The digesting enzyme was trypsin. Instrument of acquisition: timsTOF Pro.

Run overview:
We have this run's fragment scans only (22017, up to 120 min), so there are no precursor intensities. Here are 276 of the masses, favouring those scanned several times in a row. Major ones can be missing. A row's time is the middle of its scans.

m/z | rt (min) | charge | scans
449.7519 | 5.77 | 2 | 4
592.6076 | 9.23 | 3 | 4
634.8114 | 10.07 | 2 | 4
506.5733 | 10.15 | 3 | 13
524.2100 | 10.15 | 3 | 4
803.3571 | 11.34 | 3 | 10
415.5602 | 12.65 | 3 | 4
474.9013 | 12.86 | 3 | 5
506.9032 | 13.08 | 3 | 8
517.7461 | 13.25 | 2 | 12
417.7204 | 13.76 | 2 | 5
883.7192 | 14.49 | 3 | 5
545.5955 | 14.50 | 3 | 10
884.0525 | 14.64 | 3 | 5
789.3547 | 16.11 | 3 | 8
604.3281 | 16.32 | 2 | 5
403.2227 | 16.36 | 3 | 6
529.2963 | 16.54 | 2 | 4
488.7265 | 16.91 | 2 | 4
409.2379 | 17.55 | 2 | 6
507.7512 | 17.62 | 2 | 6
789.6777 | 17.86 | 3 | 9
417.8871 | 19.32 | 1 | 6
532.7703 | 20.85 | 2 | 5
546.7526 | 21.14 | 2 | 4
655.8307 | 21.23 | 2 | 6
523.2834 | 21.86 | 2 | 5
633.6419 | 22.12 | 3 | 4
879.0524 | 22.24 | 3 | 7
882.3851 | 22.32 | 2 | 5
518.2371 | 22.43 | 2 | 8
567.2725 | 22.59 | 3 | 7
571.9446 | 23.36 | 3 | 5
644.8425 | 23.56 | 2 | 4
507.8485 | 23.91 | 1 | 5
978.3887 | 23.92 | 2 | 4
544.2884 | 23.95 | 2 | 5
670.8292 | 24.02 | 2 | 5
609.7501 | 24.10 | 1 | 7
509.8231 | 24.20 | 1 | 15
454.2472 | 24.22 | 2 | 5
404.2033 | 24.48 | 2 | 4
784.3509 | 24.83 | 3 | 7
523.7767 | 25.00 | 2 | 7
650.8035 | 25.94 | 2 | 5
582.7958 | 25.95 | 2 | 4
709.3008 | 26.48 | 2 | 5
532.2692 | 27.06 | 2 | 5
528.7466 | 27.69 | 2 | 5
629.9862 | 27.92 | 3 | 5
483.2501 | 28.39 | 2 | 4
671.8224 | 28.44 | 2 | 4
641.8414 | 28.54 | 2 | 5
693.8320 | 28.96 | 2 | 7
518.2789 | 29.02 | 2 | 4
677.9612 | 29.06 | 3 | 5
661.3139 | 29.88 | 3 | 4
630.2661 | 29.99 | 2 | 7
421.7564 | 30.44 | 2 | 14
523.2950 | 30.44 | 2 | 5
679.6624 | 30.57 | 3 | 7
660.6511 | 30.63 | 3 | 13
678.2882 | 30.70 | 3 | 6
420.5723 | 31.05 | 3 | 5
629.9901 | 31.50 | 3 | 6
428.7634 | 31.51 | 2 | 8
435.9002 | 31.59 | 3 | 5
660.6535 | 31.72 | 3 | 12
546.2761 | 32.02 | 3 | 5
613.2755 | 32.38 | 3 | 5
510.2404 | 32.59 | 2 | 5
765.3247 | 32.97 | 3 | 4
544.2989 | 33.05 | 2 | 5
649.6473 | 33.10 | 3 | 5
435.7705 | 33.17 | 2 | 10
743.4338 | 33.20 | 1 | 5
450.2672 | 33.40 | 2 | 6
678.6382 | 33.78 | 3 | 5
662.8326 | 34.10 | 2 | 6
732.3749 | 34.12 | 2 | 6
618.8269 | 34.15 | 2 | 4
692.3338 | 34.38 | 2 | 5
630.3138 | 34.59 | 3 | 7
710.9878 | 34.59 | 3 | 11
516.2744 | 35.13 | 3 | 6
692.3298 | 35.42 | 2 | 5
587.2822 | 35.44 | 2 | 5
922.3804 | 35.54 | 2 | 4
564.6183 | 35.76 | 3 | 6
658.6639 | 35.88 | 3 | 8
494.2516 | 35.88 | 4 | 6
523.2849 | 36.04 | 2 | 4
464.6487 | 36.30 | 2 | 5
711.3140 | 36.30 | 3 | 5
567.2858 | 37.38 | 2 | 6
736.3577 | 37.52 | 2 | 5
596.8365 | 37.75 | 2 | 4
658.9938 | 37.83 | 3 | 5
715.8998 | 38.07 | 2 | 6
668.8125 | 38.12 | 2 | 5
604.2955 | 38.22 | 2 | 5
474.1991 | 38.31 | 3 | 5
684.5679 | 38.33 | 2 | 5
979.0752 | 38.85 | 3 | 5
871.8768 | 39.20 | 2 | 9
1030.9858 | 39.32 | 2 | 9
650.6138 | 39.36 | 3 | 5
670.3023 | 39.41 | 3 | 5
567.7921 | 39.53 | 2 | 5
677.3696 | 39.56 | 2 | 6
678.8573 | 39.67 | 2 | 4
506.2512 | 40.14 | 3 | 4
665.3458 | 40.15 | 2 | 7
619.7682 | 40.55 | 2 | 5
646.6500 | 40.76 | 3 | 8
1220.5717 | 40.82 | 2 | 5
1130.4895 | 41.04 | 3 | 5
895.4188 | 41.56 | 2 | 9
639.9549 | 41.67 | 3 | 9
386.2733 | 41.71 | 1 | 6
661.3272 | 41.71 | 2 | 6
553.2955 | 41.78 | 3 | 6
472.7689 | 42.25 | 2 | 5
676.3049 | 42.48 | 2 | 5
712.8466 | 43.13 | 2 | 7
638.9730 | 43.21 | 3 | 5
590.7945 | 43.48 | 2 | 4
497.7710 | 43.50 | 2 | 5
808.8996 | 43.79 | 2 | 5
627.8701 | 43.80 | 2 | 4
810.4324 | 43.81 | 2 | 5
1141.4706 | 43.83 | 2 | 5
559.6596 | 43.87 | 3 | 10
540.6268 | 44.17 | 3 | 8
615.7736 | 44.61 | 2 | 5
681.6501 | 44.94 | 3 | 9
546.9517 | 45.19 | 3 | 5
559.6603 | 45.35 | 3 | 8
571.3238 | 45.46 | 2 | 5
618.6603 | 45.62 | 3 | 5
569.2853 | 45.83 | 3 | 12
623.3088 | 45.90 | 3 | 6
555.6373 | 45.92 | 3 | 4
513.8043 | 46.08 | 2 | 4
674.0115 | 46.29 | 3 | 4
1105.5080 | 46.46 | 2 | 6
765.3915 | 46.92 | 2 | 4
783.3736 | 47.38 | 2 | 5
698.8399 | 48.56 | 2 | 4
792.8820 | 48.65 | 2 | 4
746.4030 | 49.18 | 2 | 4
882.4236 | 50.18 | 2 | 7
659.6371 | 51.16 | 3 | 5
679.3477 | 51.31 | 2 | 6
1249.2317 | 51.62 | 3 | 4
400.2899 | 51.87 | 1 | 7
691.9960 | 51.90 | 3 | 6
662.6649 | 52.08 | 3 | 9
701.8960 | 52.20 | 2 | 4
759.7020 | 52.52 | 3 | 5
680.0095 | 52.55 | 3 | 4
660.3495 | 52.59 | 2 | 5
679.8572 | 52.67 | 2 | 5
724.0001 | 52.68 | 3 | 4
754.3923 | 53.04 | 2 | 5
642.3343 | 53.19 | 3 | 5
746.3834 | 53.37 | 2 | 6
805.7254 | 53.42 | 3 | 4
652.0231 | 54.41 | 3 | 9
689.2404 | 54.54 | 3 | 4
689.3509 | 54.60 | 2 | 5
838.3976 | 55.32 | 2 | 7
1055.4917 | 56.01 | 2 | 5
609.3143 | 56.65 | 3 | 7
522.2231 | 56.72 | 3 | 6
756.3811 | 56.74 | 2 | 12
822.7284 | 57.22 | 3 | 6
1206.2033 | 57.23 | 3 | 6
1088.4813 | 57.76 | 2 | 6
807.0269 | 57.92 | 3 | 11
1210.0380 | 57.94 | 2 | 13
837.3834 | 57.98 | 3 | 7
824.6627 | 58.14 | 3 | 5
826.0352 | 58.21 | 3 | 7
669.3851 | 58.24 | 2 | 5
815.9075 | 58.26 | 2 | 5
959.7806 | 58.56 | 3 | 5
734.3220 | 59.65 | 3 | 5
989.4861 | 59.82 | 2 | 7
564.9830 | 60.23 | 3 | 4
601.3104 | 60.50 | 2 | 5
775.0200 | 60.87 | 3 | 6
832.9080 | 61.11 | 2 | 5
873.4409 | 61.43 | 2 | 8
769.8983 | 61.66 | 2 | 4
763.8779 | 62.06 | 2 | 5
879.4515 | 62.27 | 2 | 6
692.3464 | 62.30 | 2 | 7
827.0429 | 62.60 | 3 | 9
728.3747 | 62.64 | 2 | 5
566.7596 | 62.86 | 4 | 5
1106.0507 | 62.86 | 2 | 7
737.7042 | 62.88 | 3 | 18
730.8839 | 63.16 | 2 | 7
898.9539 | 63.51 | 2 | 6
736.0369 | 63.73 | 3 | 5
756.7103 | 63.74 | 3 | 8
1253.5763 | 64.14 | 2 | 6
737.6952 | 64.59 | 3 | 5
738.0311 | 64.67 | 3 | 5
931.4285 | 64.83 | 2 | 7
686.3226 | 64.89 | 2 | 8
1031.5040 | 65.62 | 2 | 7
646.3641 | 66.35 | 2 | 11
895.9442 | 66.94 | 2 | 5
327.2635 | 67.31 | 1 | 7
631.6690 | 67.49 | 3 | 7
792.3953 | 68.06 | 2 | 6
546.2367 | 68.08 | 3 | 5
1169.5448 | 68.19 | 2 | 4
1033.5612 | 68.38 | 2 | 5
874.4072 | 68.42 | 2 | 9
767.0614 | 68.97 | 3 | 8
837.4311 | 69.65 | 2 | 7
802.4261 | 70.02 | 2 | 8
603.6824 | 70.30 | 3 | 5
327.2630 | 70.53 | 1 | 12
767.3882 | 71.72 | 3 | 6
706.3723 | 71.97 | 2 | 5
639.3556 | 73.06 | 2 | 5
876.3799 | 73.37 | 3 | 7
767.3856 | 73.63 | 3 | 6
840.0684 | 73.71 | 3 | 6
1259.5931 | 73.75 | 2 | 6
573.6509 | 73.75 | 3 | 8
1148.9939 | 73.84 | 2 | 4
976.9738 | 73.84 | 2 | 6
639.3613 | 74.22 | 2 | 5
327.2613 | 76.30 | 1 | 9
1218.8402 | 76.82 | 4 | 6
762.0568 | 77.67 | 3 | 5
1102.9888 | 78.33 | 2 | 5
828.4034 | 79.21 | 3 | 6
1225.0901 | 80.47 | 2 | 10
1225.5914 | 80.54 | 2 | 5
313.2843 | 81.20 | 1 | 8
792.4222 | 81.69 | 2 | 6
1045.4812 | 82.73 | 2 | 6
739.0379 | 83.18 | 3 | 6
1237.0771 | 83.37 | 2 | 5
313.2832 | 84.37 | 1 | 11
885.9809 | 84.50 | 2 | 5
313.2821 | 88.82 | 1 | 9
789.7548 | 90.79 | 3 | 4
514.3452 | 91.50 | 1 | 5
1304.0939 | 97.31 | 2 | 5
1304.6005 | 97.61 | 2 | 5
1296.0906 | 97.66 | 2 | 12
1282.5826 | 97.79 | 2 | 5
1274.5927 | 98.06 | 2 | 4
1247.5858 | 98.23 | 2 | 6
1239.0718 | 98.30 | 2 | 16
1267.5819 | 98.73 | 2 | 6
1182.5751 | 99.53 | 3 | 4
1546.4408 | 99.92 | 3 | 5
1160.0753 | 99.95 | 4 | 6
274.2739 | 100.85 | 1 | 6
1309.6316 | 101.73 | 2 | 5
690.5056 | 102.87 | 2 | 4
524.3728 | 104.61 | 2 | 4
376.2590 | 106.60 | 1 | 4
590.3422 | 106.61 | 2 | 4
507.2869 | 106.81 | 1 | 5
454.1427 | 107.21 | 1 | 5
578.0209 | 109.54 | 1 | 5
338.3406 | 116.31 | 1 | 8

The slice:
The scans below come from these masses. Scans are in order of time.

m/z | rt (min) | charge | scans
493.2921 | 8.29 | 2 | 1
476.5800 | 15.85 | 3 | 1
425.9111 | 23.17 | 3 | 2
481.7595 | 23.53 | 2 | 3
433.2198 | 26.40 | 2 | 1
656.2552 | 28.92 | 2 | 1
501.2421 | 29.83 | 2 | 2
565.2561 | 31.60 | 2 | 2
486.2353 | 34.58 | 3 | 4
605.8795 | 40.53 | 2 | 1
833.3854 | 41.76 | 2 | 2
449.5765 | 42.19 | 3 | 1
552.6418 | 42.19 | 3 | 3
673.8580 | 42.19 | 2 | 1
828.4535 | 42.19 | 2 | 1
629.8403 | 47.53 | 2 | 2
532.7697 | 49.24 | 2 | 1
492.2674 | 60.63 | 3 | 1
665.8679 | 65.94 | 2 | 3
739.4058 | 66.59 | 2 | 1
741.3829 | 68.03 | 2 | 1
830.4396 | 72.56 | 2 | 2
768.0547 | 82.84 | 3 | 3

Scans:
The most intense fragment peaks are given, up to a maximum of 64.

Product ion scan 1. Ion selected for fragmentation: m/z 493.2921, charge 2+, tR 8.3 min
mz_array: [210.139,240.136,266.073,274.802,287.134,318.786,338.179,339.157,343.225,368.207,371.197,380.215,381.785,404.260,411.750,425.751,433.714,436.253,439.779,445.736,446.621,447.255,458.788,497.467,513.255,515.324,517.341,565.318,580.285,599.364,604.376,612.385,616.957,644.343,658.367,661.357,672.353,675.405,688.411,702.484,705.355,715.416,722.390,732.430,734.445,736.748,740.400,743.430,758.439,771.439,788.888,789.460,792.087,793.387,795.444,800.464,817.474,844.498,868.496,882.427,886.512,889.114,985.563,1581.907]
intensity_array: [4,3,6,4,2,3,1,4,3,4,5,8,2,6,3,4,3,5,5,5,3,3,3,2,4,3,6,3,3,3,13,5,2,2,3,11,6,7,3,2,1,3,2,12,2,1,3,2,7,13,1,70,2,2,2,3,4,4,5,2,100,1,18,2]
Rank 1: VPGGASLTRK
Conf.: very high, 99%
Labelled peaks:
- 886.512: y9
- 789.460: y8
- 604.376: y5
- 771.439: y8-H2O
- 732.430: y7
- 675.405: y6
- 404.260: y3
- 517.341: y4
- 868.496: y9-H2O
- 715.416: y7-NH3

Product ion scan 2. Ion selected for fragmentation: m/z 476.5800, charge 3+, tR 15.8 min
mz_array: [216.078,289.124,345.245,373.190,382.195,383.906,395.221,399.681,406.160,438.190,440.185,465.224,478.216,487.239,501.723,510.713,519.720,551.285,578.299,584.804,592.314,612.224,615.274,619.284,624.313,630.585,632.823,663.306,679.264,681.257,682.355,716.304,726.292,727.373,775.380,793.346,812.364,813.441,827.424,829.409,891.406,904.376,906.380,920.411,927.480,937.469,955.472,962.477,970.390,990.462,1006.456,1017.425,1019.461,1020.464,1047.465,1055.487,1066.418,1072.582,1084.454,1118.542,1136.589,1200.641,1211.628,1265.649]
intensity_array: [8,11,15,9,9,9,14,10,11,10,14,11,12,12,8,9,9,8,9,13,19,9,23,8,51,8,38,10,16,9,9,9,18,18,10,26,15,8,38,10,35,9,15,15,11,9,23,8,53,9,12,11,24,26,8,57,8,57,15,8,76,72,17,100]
Rank 1: YQNRM(ox)TC(cam)IVVK
Conf.: moderate, 75%
Other possibilities: none of these [very low, 25%]
Labelled peaks:
- 1136.589: y9
- 970.390: b7
- 624.313: y10-NH3++
- 632.823: y10++
- 345.245: y3
- 1118.542: b9-CH4SO

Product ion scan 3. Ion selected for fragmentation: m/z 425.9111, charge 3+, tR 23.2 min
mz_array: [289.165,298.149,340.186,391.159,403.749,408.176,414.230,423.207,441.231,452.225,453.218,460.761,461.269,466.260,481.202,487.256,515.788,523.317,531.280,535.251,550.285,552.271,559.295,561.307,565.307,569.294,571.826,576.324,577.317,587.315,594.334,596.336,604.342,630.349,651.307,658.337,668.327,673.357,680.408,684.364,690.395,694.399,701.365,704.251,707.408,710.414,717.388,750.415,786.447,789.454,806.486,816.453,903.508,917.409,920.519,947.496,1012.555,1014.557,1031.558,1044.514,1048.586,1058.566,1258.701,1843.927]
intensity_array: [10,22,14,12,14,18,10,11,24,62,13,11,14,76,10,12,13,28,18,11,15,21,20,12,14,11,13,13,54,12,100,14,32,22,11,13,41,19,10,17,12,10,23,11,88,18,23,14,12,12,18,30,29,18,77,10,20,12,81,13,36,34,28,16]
Rank 1: QVQNVLQRYK
Conf.: very high, 99%
Labelled peaks:
- 594.334: y4
- 707.408: y5
- 1031.558: y8-NH3
- 920.519: y7
- 452.225: b4-H2O
- 577.317: y4-NH3
- 1048.586: y8
- 903.508: y7-NH3
- 552.271: b5-NH3
- 806.486: y6
- 403.749: y6++
- 565.307: b9++
- 576.324: y4-H2O
- 453.218: b4-NH3
- 690.395: y5-NH3
- 789.454: y6-NH3
- 569.294: b5
- 460.761: y7++

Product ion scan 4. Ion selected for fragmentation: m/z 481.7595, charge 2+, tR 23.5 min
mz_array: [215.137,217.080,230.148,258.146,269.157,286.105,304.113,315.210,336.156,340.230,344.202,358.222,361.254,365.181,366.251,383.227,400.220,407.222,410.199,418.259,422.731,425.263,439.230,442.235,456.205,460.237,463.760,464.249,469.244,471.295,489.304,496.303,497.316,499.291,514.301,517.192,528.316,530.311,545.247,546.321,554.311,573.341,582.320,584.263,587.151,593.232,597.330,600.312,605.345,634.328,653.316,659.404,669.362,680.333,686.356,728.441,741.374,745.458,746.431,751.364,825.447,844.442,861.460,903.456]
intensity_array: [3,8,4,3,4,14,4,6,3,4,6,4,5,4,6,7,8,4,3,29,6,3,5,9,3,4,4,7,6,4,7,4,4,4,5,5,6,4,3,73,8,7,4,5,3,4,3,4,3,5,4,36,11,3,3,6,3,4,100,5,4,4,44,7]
Rank 1: TDSLGAGLTK
Conf.: very high, 99%
Labelled peaks:
- 746.431: y8
- 546.321: y6
- 861.460: y9
- 659.404: y7
- 418.259: y4
- 286.105: b3-H2O
- 217.080: b2
- 489.304: y5
- 728.441: y8-H2O
- 528.316: y6-H2O
- 422.731: y9-NH3++
- 584.263: b7-H2O
- 844.442: y9-NH3
- 471.295: y5-H2O
- 304.113: b3
- 230.148: y2-H2O
- 456.205: b5-H2O
- 545.247: b6
- 215.137: internal LT

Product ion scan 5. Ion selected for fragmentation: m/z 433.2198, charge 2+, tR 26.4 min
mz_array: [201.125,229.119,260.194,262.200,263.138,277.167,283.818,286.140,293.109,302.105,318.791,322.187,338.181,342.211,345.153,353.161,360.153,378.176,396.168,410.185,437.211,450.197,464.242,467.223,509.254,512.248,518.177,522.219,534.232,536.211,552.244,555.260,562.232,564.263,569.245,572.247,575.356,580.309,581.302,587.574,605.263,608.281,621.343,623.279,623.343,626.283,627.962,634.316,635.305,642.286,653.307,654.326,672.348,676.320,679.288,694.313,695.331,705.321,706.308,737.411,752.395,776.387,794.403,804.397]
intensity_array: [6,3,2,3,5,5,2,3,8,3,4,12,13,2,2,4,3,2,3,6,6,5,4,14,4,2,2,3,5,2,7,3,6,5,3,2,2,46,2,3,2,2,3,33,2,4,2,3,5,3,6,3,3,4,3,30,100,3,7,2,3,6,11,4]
Rank 1: AVDLEYR
Conf.: very high, 99%
Labelled peaks:
- 695.331: y5
- 580.309: y4
- 467.223: y3
- 338.181: y2
- 794.403: y6
- 201.125: internal DL-CO
- 776.387: y6-H2O
- 450.197: y3-NH3
- 229.119: internal DL
- 286.140: b3

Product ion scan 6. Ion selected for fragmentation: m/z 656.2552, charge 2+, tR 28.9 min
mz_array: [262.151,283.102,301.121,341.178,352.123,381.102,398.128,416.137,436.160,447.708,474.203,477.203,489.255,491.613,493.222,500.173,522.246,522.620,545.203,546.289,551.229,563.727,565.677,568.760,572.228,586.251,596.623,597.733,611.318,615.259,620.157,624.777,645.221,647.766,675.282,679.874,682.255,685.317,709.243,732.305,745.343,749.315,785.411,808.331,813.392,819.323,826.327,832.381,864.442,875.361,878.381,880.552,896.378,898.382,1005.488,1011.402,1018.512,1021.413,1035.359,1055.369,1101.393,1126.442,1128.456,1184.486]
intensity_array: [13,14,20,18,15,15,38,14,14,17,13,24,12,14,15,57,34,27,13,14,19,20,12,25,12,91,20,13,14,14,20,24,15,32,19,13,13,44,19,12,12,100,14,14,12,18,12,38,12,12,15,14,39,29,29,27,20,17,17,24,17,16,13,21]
Rank 1: EGNDFYYEM(ox)K
Conf.: high, 90%
Labelled peaks:
- 749.315: y5
- 586.251: y4
- 685.317: y5-CH4SO
- 896.378: y6
- 832.381: y6-CH4SO
- 398.128: b4-H2O
- 1011.402: y7
- 709.243: b6-NH3
- 416.137: b4
- 283.102: b3-H2O

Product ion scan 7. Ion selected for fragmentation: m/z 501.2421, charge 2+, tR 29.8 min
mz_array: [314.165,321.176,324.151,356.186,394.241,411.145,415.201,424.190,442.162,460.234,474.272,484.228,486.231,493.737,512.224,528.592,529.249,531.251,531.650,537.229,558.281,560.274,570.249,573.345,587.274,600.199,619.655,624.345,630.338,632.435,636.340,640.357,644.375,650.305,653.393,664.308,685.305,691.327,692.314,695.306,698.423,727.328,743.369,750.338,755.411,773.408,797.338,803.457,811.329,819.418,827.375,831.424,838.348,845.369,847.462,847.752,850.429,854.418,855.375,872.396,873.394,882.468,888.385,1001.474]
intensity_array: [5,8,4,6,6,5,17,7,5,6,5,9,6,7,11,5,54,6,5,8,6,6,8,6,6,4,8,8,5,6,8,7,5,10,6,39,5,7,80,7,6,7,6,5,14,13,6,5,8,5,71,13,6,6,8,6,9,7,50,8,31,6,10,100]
Rank 1: (pyro)-QFRNYYK
Conf.: moderate, 65%
Other possibilities: none of these [very low, 35%]
Labelled peaks:
- 1001.474: parent
- 692.314: b5
- 827.375: a6
- 529.249: b4
- 855.375: b6
- 415.201: b3
- 512.224: b4-NH3
- 570.249: y4-NH3
- 587.274: y4
- 743.369: y5
- 838.348: b6-NH3

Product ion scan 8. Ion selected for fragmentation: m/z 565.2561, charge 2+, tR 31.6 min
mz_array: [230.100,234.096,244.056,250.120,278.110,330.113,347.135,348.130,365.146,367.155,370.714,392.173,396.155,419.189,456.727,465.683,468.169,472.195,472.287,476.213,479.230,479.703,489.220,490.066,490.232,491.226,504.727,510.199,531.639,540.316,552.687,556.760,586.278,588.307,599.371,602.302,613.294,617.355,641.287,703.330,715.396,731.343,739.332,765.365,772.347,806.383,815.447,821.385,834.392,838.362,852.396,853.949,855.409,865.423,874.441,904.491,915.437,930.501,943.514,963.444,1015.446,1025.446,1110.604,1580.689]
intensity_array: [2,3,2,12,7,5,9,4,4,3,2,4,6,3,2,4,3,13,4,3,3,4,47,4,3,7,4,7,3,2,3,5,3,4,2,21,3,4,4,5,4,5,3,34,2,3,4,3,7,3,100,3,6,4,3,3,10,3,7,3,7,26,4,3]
Rank 1: NYSYIPC(cam)GR
Conf.: very high, 99%
Labelled peaks:
- 852.396: y7
- 489.220: y4
- 765.365: y6
- 602.302: y5
- 472.195: y4-NH3
- 250.120: a2
- 347.135: b3-H2O
- 510.199: b4-H2O
- 834.392: y7-H2O
- 278.110: b2
- 641.287: b5
- 365.146: b3
- 613.294: a5

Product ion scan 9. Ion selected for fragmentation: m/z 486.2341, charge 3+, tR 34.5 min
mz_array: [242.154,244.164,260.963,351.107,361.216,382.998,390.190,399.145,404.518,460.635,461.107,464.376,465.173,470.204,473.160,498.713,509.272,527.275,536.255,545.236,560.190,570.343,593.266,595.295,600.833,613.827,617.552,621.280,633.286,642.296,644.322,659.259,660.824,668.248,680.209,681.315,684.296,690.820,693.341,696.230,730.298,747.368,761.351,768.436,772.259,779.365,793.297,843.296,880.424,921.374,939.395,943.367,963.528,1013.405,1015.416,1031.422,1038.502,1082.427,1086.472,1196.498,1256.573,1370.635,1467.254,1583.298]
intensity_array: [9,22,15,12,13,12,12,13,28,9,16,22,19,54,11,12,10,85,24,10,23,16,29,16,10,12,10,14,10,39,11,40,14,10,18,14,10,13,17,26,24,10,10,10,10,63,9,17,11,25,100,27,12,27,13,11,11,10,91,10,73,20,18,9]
Rank 1: SIAVFC(cam)HDPDAPK
Conf.: very high, 99%
Labelled peaks:
- 939.395: y8
- 1086.472: y9
- 527.275: y5
- 1256.573: y11
- 779.365: y7
- 470.204: y8++
- 593.266: y10++
- 921.374: y8-H2O
- 560.190: internal FC(cam)HD
- 244.164: y2
- 465.173: internal HDPD
- 390.190: y7++
- 509.272: y5-H2O
- 761.351: y7-H2O

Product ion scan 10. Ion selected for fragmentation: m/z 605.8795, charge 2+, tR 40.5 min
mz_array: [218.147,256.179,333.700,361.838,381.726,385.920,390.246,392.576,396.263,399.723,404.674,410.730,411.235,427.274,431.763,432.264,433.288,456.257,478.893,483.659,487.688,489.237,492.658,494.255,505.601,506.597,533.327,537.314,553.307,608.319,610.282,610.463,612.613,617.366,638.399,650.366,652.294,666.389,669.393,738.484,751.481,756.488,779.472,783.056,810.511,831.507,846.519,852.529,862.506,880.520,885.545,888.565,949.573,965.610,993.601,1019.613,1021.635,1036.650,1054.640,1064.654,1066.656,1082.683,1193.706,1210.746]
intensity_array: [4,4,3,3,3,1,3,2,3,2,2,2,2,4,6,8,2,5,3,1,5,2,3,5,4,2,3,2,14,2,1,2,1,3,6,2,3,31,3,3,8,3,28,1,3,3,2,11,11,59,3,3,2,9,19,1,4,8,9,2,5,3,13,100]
Rank 1: RVAEPLITLAK
Conf.: very high, 99%
Labelled peaks:
- 1210.746: parent
- 880.520: b8
- 666.389: b6
- 779.472: b7
- 993.601: b9
- 553.307: b5
- 862.506: b8-H2O
- 852.529: a8
- 1054.640: y10
- 965.610: a9
- 751.481: a7
- 1036.650: y10-H2O
- 431.763: b8-H2O++
- 638.399: a6
- 456.257: b4
- 218.147: y2
- 256.179: b2
- 381.726: b7-NH3++
- 390.246: b7++
- 738.484: y7-NH3
- 333.700: b6++
- 1064.654: b10

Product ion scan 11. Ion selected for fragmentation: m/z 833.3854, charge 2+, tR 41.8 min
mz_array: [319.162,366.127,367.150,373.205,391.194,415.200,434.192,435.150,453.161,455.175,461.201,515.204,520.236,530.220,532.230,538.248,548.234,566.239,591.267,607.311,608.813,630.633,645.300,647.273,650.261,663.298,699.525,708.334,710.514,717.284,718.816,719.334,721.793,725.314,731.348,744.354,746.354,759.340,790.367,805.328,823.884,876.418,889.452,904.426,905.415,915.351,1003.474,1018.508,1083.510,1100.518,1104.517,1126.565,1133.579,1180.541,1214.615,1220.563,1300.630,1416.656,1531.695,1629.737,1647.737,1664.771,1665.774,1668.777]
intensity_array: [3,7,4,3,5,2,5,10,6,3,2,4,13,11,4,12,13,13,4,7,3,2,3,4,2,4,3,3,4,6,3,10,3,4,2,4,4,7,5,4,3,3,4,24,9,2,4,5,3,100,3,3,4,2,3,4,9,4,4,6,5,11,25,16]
Rank 1: SYDSLPVNAQEAESR
Conf.: very high, 98%
Labelled peaks:
- 1100.518: y10
- 1665.774: parent
- 904.426: y8
- 548.234: b5-H2O
- 566.239: b5
- 538.248: a5
- 719.334: y6
- 435.150: b4-H2O
- 1300.630: y12
- 607.311: y11++
- 366.127: b3
- 453.161: b4
- 790.367: y7
- 391.194: y3
- 663.298: b6
- 1003.474: y9
- 591.267: y5
- 744.354: b7-H2O
- 708.334: y13++
- 1083.510: y10-NH3
- 876.418: b8
- 645.300: b6-H2O

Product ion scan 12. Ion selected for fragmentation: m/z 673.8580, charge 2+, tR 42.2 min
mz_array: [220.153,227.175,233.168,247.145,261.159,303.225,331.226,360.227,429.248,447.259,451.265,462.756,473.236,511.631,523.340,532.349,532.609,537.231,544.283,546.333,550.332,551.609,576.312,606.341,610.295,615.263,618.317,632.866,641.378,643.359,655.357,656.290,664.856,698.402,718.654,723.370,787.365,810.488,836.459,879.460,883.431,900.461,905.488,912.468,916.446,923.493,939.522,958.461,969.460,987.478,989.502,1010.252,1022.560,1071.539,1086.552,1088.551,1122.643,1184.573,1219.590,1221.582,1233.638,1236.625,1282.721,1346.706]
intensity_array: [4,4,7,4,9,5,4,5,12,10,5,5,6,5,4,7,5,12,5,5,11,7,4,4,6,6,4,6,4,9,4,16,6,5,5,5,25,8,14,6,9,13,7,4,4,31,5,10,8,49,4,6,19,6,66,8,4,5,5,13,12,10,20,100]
Rank 1: IFVSLIHEM(ox)NK
Conf.: very high, 99%
Labelled peaks:
- 1346.706: parent
- 1086.552: b9
- 987.478: y8
- 923.493: y8-CH4SO
- 787.365: y6
- 1022.560: y9-CH4SO
- 656.290: y5-H2O
- 836.459: y7-CH4SO
- 900.461: y7
- 429.248: b4-H2O
- 537.231: y4
- 1233.638: y10
- 447.259: b4
- 883.431: y7-NH3
- 261.159: b2
- 810.488: b7
- 233.168: a2
- 610.295: y5-CH4SO
- 473.236: y4-CH4SO
- 664.856: parent-H2O++
- 451.265: internal SLIH
- 939.522: b8
- 360.227: b3

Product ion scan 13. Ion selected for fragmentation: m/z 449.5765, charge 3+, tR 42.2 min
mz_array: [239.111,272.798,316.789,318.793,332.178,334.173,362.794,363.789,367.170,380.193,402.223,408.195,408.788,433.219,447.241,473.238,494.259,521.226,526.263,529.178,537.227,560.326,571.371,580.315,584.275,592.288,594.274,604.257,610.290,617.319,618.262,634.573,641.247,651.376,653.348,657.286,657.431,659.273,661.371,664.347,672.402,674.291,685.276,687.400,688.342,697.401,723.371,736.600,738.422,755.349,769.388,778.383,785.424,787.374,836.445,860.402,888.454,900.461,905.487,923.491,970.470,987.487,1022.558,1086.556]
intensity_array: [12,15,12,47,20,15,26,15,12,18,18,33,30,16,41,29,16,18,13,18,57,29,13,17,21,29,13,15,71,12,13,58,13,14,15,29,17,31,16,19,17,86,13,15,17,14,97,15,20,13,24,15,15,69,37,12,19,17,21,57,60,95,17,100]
The same neutral mass as scan 12, in a different charge state and at about the same time. Shared peaks include scan 12's b9, y4, y6, y7 and y8.
Rank 1: IFVSLIHEM(ox)NK
Conf.: very high, 99%
Labelled peaks:
- 1086.556: b9
- 987.487: y8
- 674.291: y5
- 610.290: y5-CH4SO
- 787.374: y6
- 970.470: y8-NH3
- 923.491: y8-CH4SO
- 537.227: y4
- 408.195: y3
- 592.288: b10-NH3++
- 473.238: y4-CH4SO
- 380.193: internal IHE
- 1022.558: y9-CH4SO
- 900.461: y7
- 494.259: y8++
- 334.173: internal FVS
- 617.319: y10++

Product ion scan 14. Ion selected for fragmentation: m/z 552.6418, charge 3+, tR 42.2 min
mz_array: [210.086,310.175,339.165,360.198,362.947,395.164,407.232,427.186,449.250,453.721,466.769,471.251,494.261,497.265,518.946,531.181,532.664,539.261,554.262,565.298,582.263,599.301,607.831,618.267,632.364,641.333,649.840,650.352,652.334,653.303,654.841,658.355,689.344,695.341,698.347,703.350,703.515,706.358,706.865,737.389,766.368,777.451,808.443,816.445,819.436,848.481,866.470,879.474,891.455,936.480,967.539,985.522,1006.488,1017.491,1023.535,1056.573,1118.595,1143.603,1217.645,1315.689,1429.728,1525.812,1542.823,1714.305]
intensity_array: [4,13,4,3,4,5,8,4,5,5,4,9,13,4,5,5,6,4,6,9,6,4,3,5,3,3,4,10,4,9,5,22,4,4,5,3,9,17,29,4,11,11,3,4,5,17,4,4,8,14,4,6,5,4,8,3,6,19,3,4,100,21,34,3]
Rank 1: IINTASAHALVASPYK
Conf.: very high, 99%
Labelled peaks:
- 1429.728: y14
- 1542.823: y15
- 706.865: y14-NH3++
- 658.355: y13++
- 1525.812: y15-NH3
- 1143.603: y11
- 706.358: y14-H2O++
- 848.481: y8
- 310.175: y2
- 494.261: y4
- 777.451: y7
- 565.298: y5
- 407.232: y3
- 879.474: b9
- 1315.689: y13
- 649.840: y13-NH3++
- 967.539: y9-H2O
- 607.831: y12++
- 1056.573: y10
- 808.443: b8

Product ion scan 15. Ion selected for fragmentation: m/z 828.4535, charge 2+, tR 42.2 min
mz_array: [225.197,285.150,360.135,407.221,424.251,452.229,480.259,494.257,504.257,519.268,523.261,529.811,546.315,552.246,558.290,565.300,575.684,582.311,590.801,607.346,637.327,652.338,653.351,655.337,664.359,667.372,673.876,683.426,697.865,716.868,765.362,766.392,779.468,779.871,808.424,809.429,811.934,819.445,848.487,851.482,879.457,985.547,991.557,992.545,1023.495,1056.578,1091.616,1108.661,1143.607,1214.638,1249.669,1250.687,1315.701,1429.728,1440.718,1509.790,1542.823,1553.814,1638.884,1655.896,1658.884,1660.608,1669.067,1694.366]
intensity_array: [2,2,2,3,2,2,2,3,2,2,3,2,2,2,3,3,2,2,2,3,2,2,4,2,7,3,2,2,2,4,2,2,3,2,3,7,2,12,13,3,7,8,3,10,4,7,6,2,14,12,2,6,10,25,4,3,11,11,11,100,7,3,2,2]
The same neutral mass as scan 14, at another charge and at about the same time. Shared peaks include scan 14's y4, y5, y8, y10, y11, y13, y14 and y15.
Rank 1: IINTASAHALVASPYK
Conf.: very high, 99%
Labelled peaks:
- 1655.896: parent
- 1429.728: y14
- 1143.607: y11
- 848.487: y8
- 819.445: parent-H2O++
- 1214.638: y12
- 1542.823: y15
- 992.545: b10
- 1315.701: y13
- 985.547: y9
- 879.457: b9
- 1056.578: y10
- 664.359: y6
- 1091.616: b11
- 653.351: b7-H2O
- 494.257: y4
- 808.424: b8
- 1509.790: b15
- 565.300: y5
- 407.221: y3
- 582.311: b6-H2O
- 546.315: b11++
- 673.876: b14++
- 1249.669: b13
- 424.251: b4-H2O

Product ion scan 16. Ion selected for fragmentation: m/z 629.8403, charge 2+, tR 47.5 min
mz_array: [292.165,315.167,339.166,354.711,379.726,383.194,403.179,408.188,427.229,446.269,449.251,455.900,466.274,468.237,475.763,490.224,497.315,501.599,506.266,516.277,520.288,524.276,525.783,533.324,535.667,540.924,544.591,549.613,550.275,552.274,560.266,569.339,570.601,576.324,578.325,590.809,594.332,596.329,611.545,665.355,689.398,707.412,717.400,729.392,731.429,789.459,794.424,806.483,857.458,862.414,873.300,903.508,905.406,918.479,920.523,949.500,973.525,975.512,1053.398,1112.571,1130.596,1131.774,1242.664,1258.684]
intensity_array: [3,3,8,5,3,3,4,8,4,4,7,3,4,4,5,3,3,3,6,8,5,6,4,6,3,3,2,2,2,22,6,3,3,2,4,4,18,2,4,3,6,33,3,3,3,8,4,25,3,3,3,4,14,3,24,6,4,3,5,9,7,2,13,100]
Compared with scan 3, the neutral mass is about 17.05 Da lighter. Recurring here: scan 3's y4, y5, y6 and y7.
Rank 1: (pyro)-QVQNVLQRYK
Conf.: very high, 99%
Labelled peaks:
- 1258.684: parent
- 707.412: y5
- 806.483: y6
- 920.523: y7
- 552.274: b5
- 594.332: y4
- 1112.571: b9
- 339.166: b3
- 516.277: y8-NH3++
- 789.459: y6-NH3
- 449.251: y3-NH3
- 524.276: a5
- 466.274: y3
- 903.508: y7-NH3
- 665.355: b6
- 292.165: y2-H2O
- 497.315: internal VLQR
- 576.324: y4-H2O

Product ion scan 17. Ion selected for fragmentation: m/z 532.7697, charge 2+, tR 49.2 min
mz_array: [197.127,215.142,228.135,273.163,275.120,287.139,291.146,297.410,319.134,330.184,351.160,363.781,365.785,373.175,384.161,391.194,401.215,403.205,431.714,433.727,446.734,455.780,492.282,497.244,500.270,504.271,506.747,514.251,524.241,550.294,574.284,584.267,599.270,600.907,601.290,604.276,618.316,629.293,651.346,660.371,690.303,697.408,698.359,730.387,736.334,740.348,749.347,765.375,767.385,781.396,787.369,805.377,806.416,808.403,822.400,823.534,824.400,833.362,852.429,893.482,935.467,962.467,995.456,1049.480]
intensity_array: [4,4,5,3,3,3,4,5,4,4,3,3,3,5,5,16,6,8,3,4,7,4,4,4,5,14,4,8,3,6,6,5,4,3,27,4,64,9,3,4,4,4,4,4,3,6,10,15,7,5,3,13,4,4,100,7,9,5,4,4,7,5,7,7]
Rank 1: ELGFNITDR
Conf.: very high, 99%
Labelled peaks:
- 822.400: y7
- 618.316: y5
- 601.290: y5-NH3
- 391.194: y3
- 765.375: y6
- 504.271: y4
- 805.377: y7-NH3
- 935.467: y8
- 373.175: y3-H2O
- 319.134: internal GFN
- 215.142: a2

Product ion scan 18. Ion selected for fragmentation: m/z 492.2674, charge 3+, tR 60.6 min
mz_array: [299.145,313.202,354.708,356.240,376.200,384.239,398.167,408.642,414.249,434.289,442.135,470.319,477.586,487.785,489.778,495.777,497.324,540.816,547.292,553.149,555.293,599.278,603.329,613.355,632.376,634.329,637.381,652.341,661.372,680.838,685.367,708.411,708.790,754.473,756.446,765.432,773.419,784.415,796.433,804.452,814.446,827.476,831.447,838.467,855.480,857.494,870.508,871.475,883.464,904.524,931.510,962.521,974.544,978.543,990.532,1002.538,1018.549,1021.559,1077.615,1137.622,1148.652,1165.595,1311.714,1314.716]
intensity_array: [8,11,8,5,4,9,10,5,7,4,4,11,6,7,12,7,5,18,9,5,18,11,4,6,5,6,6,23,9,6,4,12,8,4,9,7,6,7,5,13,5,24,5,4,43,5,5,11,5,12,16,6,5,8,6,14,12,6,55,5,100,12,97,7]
Rank 1: YYAVGRIPGGFFK
Conf.: very high, 99%
Labelled peaks:
- 1148.652: y11
- 1311.714: y12
- 1077.615: y10
- 652.341: y6
- 555.293: y5
- 489.778: y9++
- 398.167: b3
- 978.543: y9
- 765.432: y7

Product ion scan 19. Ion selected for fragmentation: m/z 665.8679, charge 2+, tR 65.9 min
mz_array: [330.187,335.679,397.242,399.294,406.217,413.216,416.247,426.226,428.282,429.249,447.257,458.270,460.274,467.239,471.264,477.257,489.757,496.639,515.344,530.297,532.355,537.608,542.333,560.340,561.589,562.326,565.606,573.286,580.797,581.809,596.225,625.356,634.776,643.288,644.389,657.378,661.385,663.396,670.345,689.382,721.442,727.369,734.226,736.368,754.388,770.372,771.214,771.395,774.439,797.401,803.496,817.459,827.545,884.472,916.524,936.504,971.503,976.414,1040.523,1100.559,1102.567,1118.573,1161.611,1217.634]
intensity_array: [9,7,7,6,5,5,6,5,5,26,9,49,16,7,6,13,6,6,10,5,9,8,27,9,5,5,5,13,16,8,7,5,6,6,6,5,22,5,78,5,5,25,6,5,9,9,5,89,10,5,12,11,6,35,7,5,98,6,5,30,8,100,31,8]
Relative to scan 12, this peptide measures about 15.98 Da lighter. Recurring here: scan 12's b4. Shifted by that mass: scan 12's y6 to 771.395, y7 to 884.472, y8 to 971.503, y10 to 1217.634.
Rank 1: IFVSLIHEMNK
Conf.: moderate, 70%
Other possibilities: IVFSLIHEMNK [very low, 15%]; none of these [very low, 15%]
Two adjacent residues could be the other way round.
Labelled peaks for the leading candidate:
- 971.503: y8
- 771.395: y6
- 884.472: y7
- 542.333: b5-H2O
- 429.249: b4-H2O
- 447.257: b4
- 560.340: b5
- 1217.634: y10

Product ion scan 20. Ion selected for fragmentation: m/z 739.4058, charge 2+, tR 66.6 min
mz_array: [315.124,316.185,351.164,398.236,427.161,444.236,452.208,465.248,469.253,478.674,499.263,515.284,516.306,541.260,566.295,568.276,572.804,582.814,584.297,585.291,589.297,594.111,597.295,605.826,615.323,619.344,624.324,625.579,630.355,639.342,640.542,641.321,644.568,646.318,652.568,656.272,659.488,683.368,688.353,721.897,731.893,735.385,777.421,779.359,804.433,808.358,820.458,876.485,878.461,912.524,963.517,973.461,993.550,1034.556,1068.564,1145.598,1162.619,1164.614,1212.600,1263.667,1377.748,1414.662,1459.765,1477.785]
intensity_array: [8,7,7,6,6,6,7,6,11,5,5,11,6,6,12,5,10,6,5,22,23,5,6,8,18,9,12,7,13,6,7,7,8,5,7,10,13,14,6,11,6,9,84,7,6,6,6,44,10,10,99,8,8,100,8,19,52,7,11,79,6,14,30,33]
Rank 1: TLTQASVFNEIVR
Conf.: very high, 99%
Labelled peaks:
- 1034.556: y9
- 963.517: y8
- 777.421: y6
- 1263.667: y11
- 1162.619: y10
- 876.485: y7
- 1477.785: parent
- 585.291: b6-NH3
- 1145.598: y10-NH3
- 683.368: b7-H2O
- 630.355: y5
- 515.284: b5
- 572.804: y10-H2O++
- 316.185: b3
- 516.306: y4
- 444.236: b4
- 584.297: b6-H2O

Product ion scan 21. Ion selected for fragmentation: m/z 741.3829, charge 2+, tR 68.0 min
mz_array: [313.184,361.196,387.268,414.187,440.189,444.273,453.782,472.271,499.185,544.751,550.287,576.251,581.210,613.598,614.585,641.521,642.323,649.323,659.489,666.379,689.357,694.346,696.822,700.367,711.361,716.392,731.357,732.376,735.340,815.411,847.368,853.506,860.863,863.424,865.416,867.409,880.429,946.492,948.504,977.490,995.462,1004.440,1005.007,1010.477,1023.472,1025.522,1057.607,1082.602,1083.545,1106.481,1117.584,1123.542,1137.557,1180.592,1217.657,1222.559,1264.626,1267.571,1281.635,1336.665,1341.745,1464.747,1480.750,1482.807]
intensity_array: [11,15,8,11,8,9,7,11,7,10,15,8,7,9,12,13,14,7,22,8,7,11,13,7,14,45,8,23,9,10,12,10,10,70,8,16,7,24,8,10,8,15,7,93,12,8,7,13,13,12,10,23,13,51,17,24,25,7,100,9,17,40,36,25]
Rank 1: SLTGLFM(ox)NDQVLK
Conf.: very high, 99%
Labelled peaks:
- 1281.635: y11
- 1010.477: y8
- 863.424: y7
- 1180.592: y10
- 716.392: y6
- 1264.626: y11-NH3
- 1222.559: b11
- 946.492: y8-CH4SO
- 732.376: parent-H2O++
- 1106.481: b10-NH3
- 472.271: b5
- 995.462: b9
- 689.357: y12-NH3++
- 880.429: b8

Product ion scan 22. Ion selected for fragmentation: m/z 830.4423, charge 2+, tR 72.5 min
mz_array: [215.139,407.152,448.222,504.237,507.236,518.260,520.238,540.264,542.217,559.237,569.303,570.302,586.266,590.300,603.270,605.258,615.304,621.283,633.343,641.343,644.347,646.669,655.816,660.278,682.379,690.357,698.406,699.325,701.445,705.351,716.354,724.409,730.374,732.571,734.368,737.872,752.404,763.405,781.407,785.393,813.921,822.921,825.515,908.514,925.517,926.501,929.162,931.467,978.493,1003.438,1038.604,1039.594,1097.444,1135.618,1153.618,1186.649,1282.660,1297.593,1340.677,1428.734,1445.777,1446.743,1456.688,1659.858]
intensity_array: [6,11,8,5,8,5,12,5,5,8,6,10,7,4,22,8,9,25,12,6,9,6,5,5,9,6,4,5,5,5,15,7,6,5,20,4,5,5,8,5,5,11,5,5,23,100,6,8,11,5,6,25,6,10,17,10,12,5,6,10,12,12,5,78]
Rank 1: TIYENLPFLN(deam)GIHK
Conf.: moderate, 80%
Other possibilities: none of these [very low, 20%]
Labelled peaks:
- 926.501: y8
- 1659.858: parent
- 621.283: b5
- 1039.594: y9
- 603.270: b5-H2O
- 734.368: b6
- 1153.618: y10
- 716.354: b6-H2O
- 1282.660: y11
- 520.238: internal IYEN
- 407.152: internal YEN
- 978.493: b8
- 1428.734: y12-NH3
- 682.379: y6
- 507.236: b4
- 215.139: b2
- 569.303: y5

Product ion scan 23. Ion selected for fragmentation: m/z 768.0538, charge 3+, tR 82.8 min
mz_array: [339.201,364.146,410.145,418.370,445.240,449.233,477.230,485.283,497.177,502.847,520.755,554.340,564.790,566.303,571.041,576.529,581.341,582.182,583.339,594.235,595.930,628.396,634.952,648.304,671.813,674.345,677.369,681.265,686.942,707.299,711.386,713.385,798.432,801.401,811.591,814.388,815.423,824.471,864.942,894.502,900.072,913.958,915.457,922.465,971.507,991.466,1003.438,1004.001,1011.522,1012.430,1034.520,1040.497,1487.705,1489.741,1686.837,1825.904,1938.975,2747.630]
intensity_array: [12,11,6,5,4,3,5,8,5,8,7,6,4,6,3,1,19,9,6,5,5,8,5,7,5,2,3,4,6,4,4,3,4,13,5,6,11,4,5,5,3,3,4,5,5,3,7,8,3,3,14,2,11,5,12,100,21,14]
Rank 1: SFELPQLPYAM(ox)DALEPHISK
Conf.: high, 90%
Labelled peaks:
- 1825.904: y16
- 1938.975: y17
- 581.341: y5
- 1034.520: y18++
- 339.201: internal LPQ
- 1487.705: y13
- 815.423: b7
- 364.146: b3
- 477.230: b4
- 864.942: y15++
- 894.502: y8
- 445.240: internal LPYA
- 449.233: a4

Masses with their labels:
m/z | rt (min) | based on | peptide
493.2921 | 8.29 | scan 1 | VPGGASLTRK
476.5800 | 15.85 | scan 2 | YQNRM(ox)TC(cam)IVVK (uncertain)
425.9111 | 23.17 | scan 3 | QVQNVLQRYK
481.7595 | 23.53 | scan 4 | TDSLGAGLTK
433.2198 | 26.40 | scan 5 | AVDLEYR
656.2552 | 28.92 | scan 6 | EGNDFYYEM(ox)K
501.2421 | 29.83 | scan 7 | (pyro)-QFRNYYK (uncertain)
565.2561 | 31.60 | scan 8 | NYSYIPC(cam)GR
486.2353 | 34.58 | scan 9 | SIAVFC(cam)HDPDAPK
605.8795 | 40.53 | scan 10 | RVAEPLITLAK
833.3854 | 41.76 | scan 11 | SYDSLPVNAQEAESR
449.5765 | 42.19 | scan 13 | IFVSLIHEM(ox)NK
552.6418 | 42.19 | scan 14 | IINTASAHALVASPYK
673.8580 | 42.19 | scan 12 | IFVSLIHEM(ox)NK
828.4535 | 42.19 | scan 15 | IINTASAHALVASPYK
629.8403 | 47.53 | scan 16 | (pyro)-QVQNVLQRYK
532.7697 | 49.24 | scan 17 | ELGFNITDR
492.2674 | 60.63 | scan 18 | YYAVGRIPGGFFK
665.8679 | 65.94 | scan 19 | IFVSLIHEMNK (uncertain)
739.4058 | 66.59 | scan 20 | TLTQASVFNEIVR
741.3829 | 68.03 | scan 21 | SLTGLFM(ox)NDQVLK
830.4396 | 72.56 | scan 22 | TIYENLPFLN(deam)GIHK (uncertain)
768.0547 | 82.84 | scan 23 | SFELPQLPYAM(ox)DALEPHISK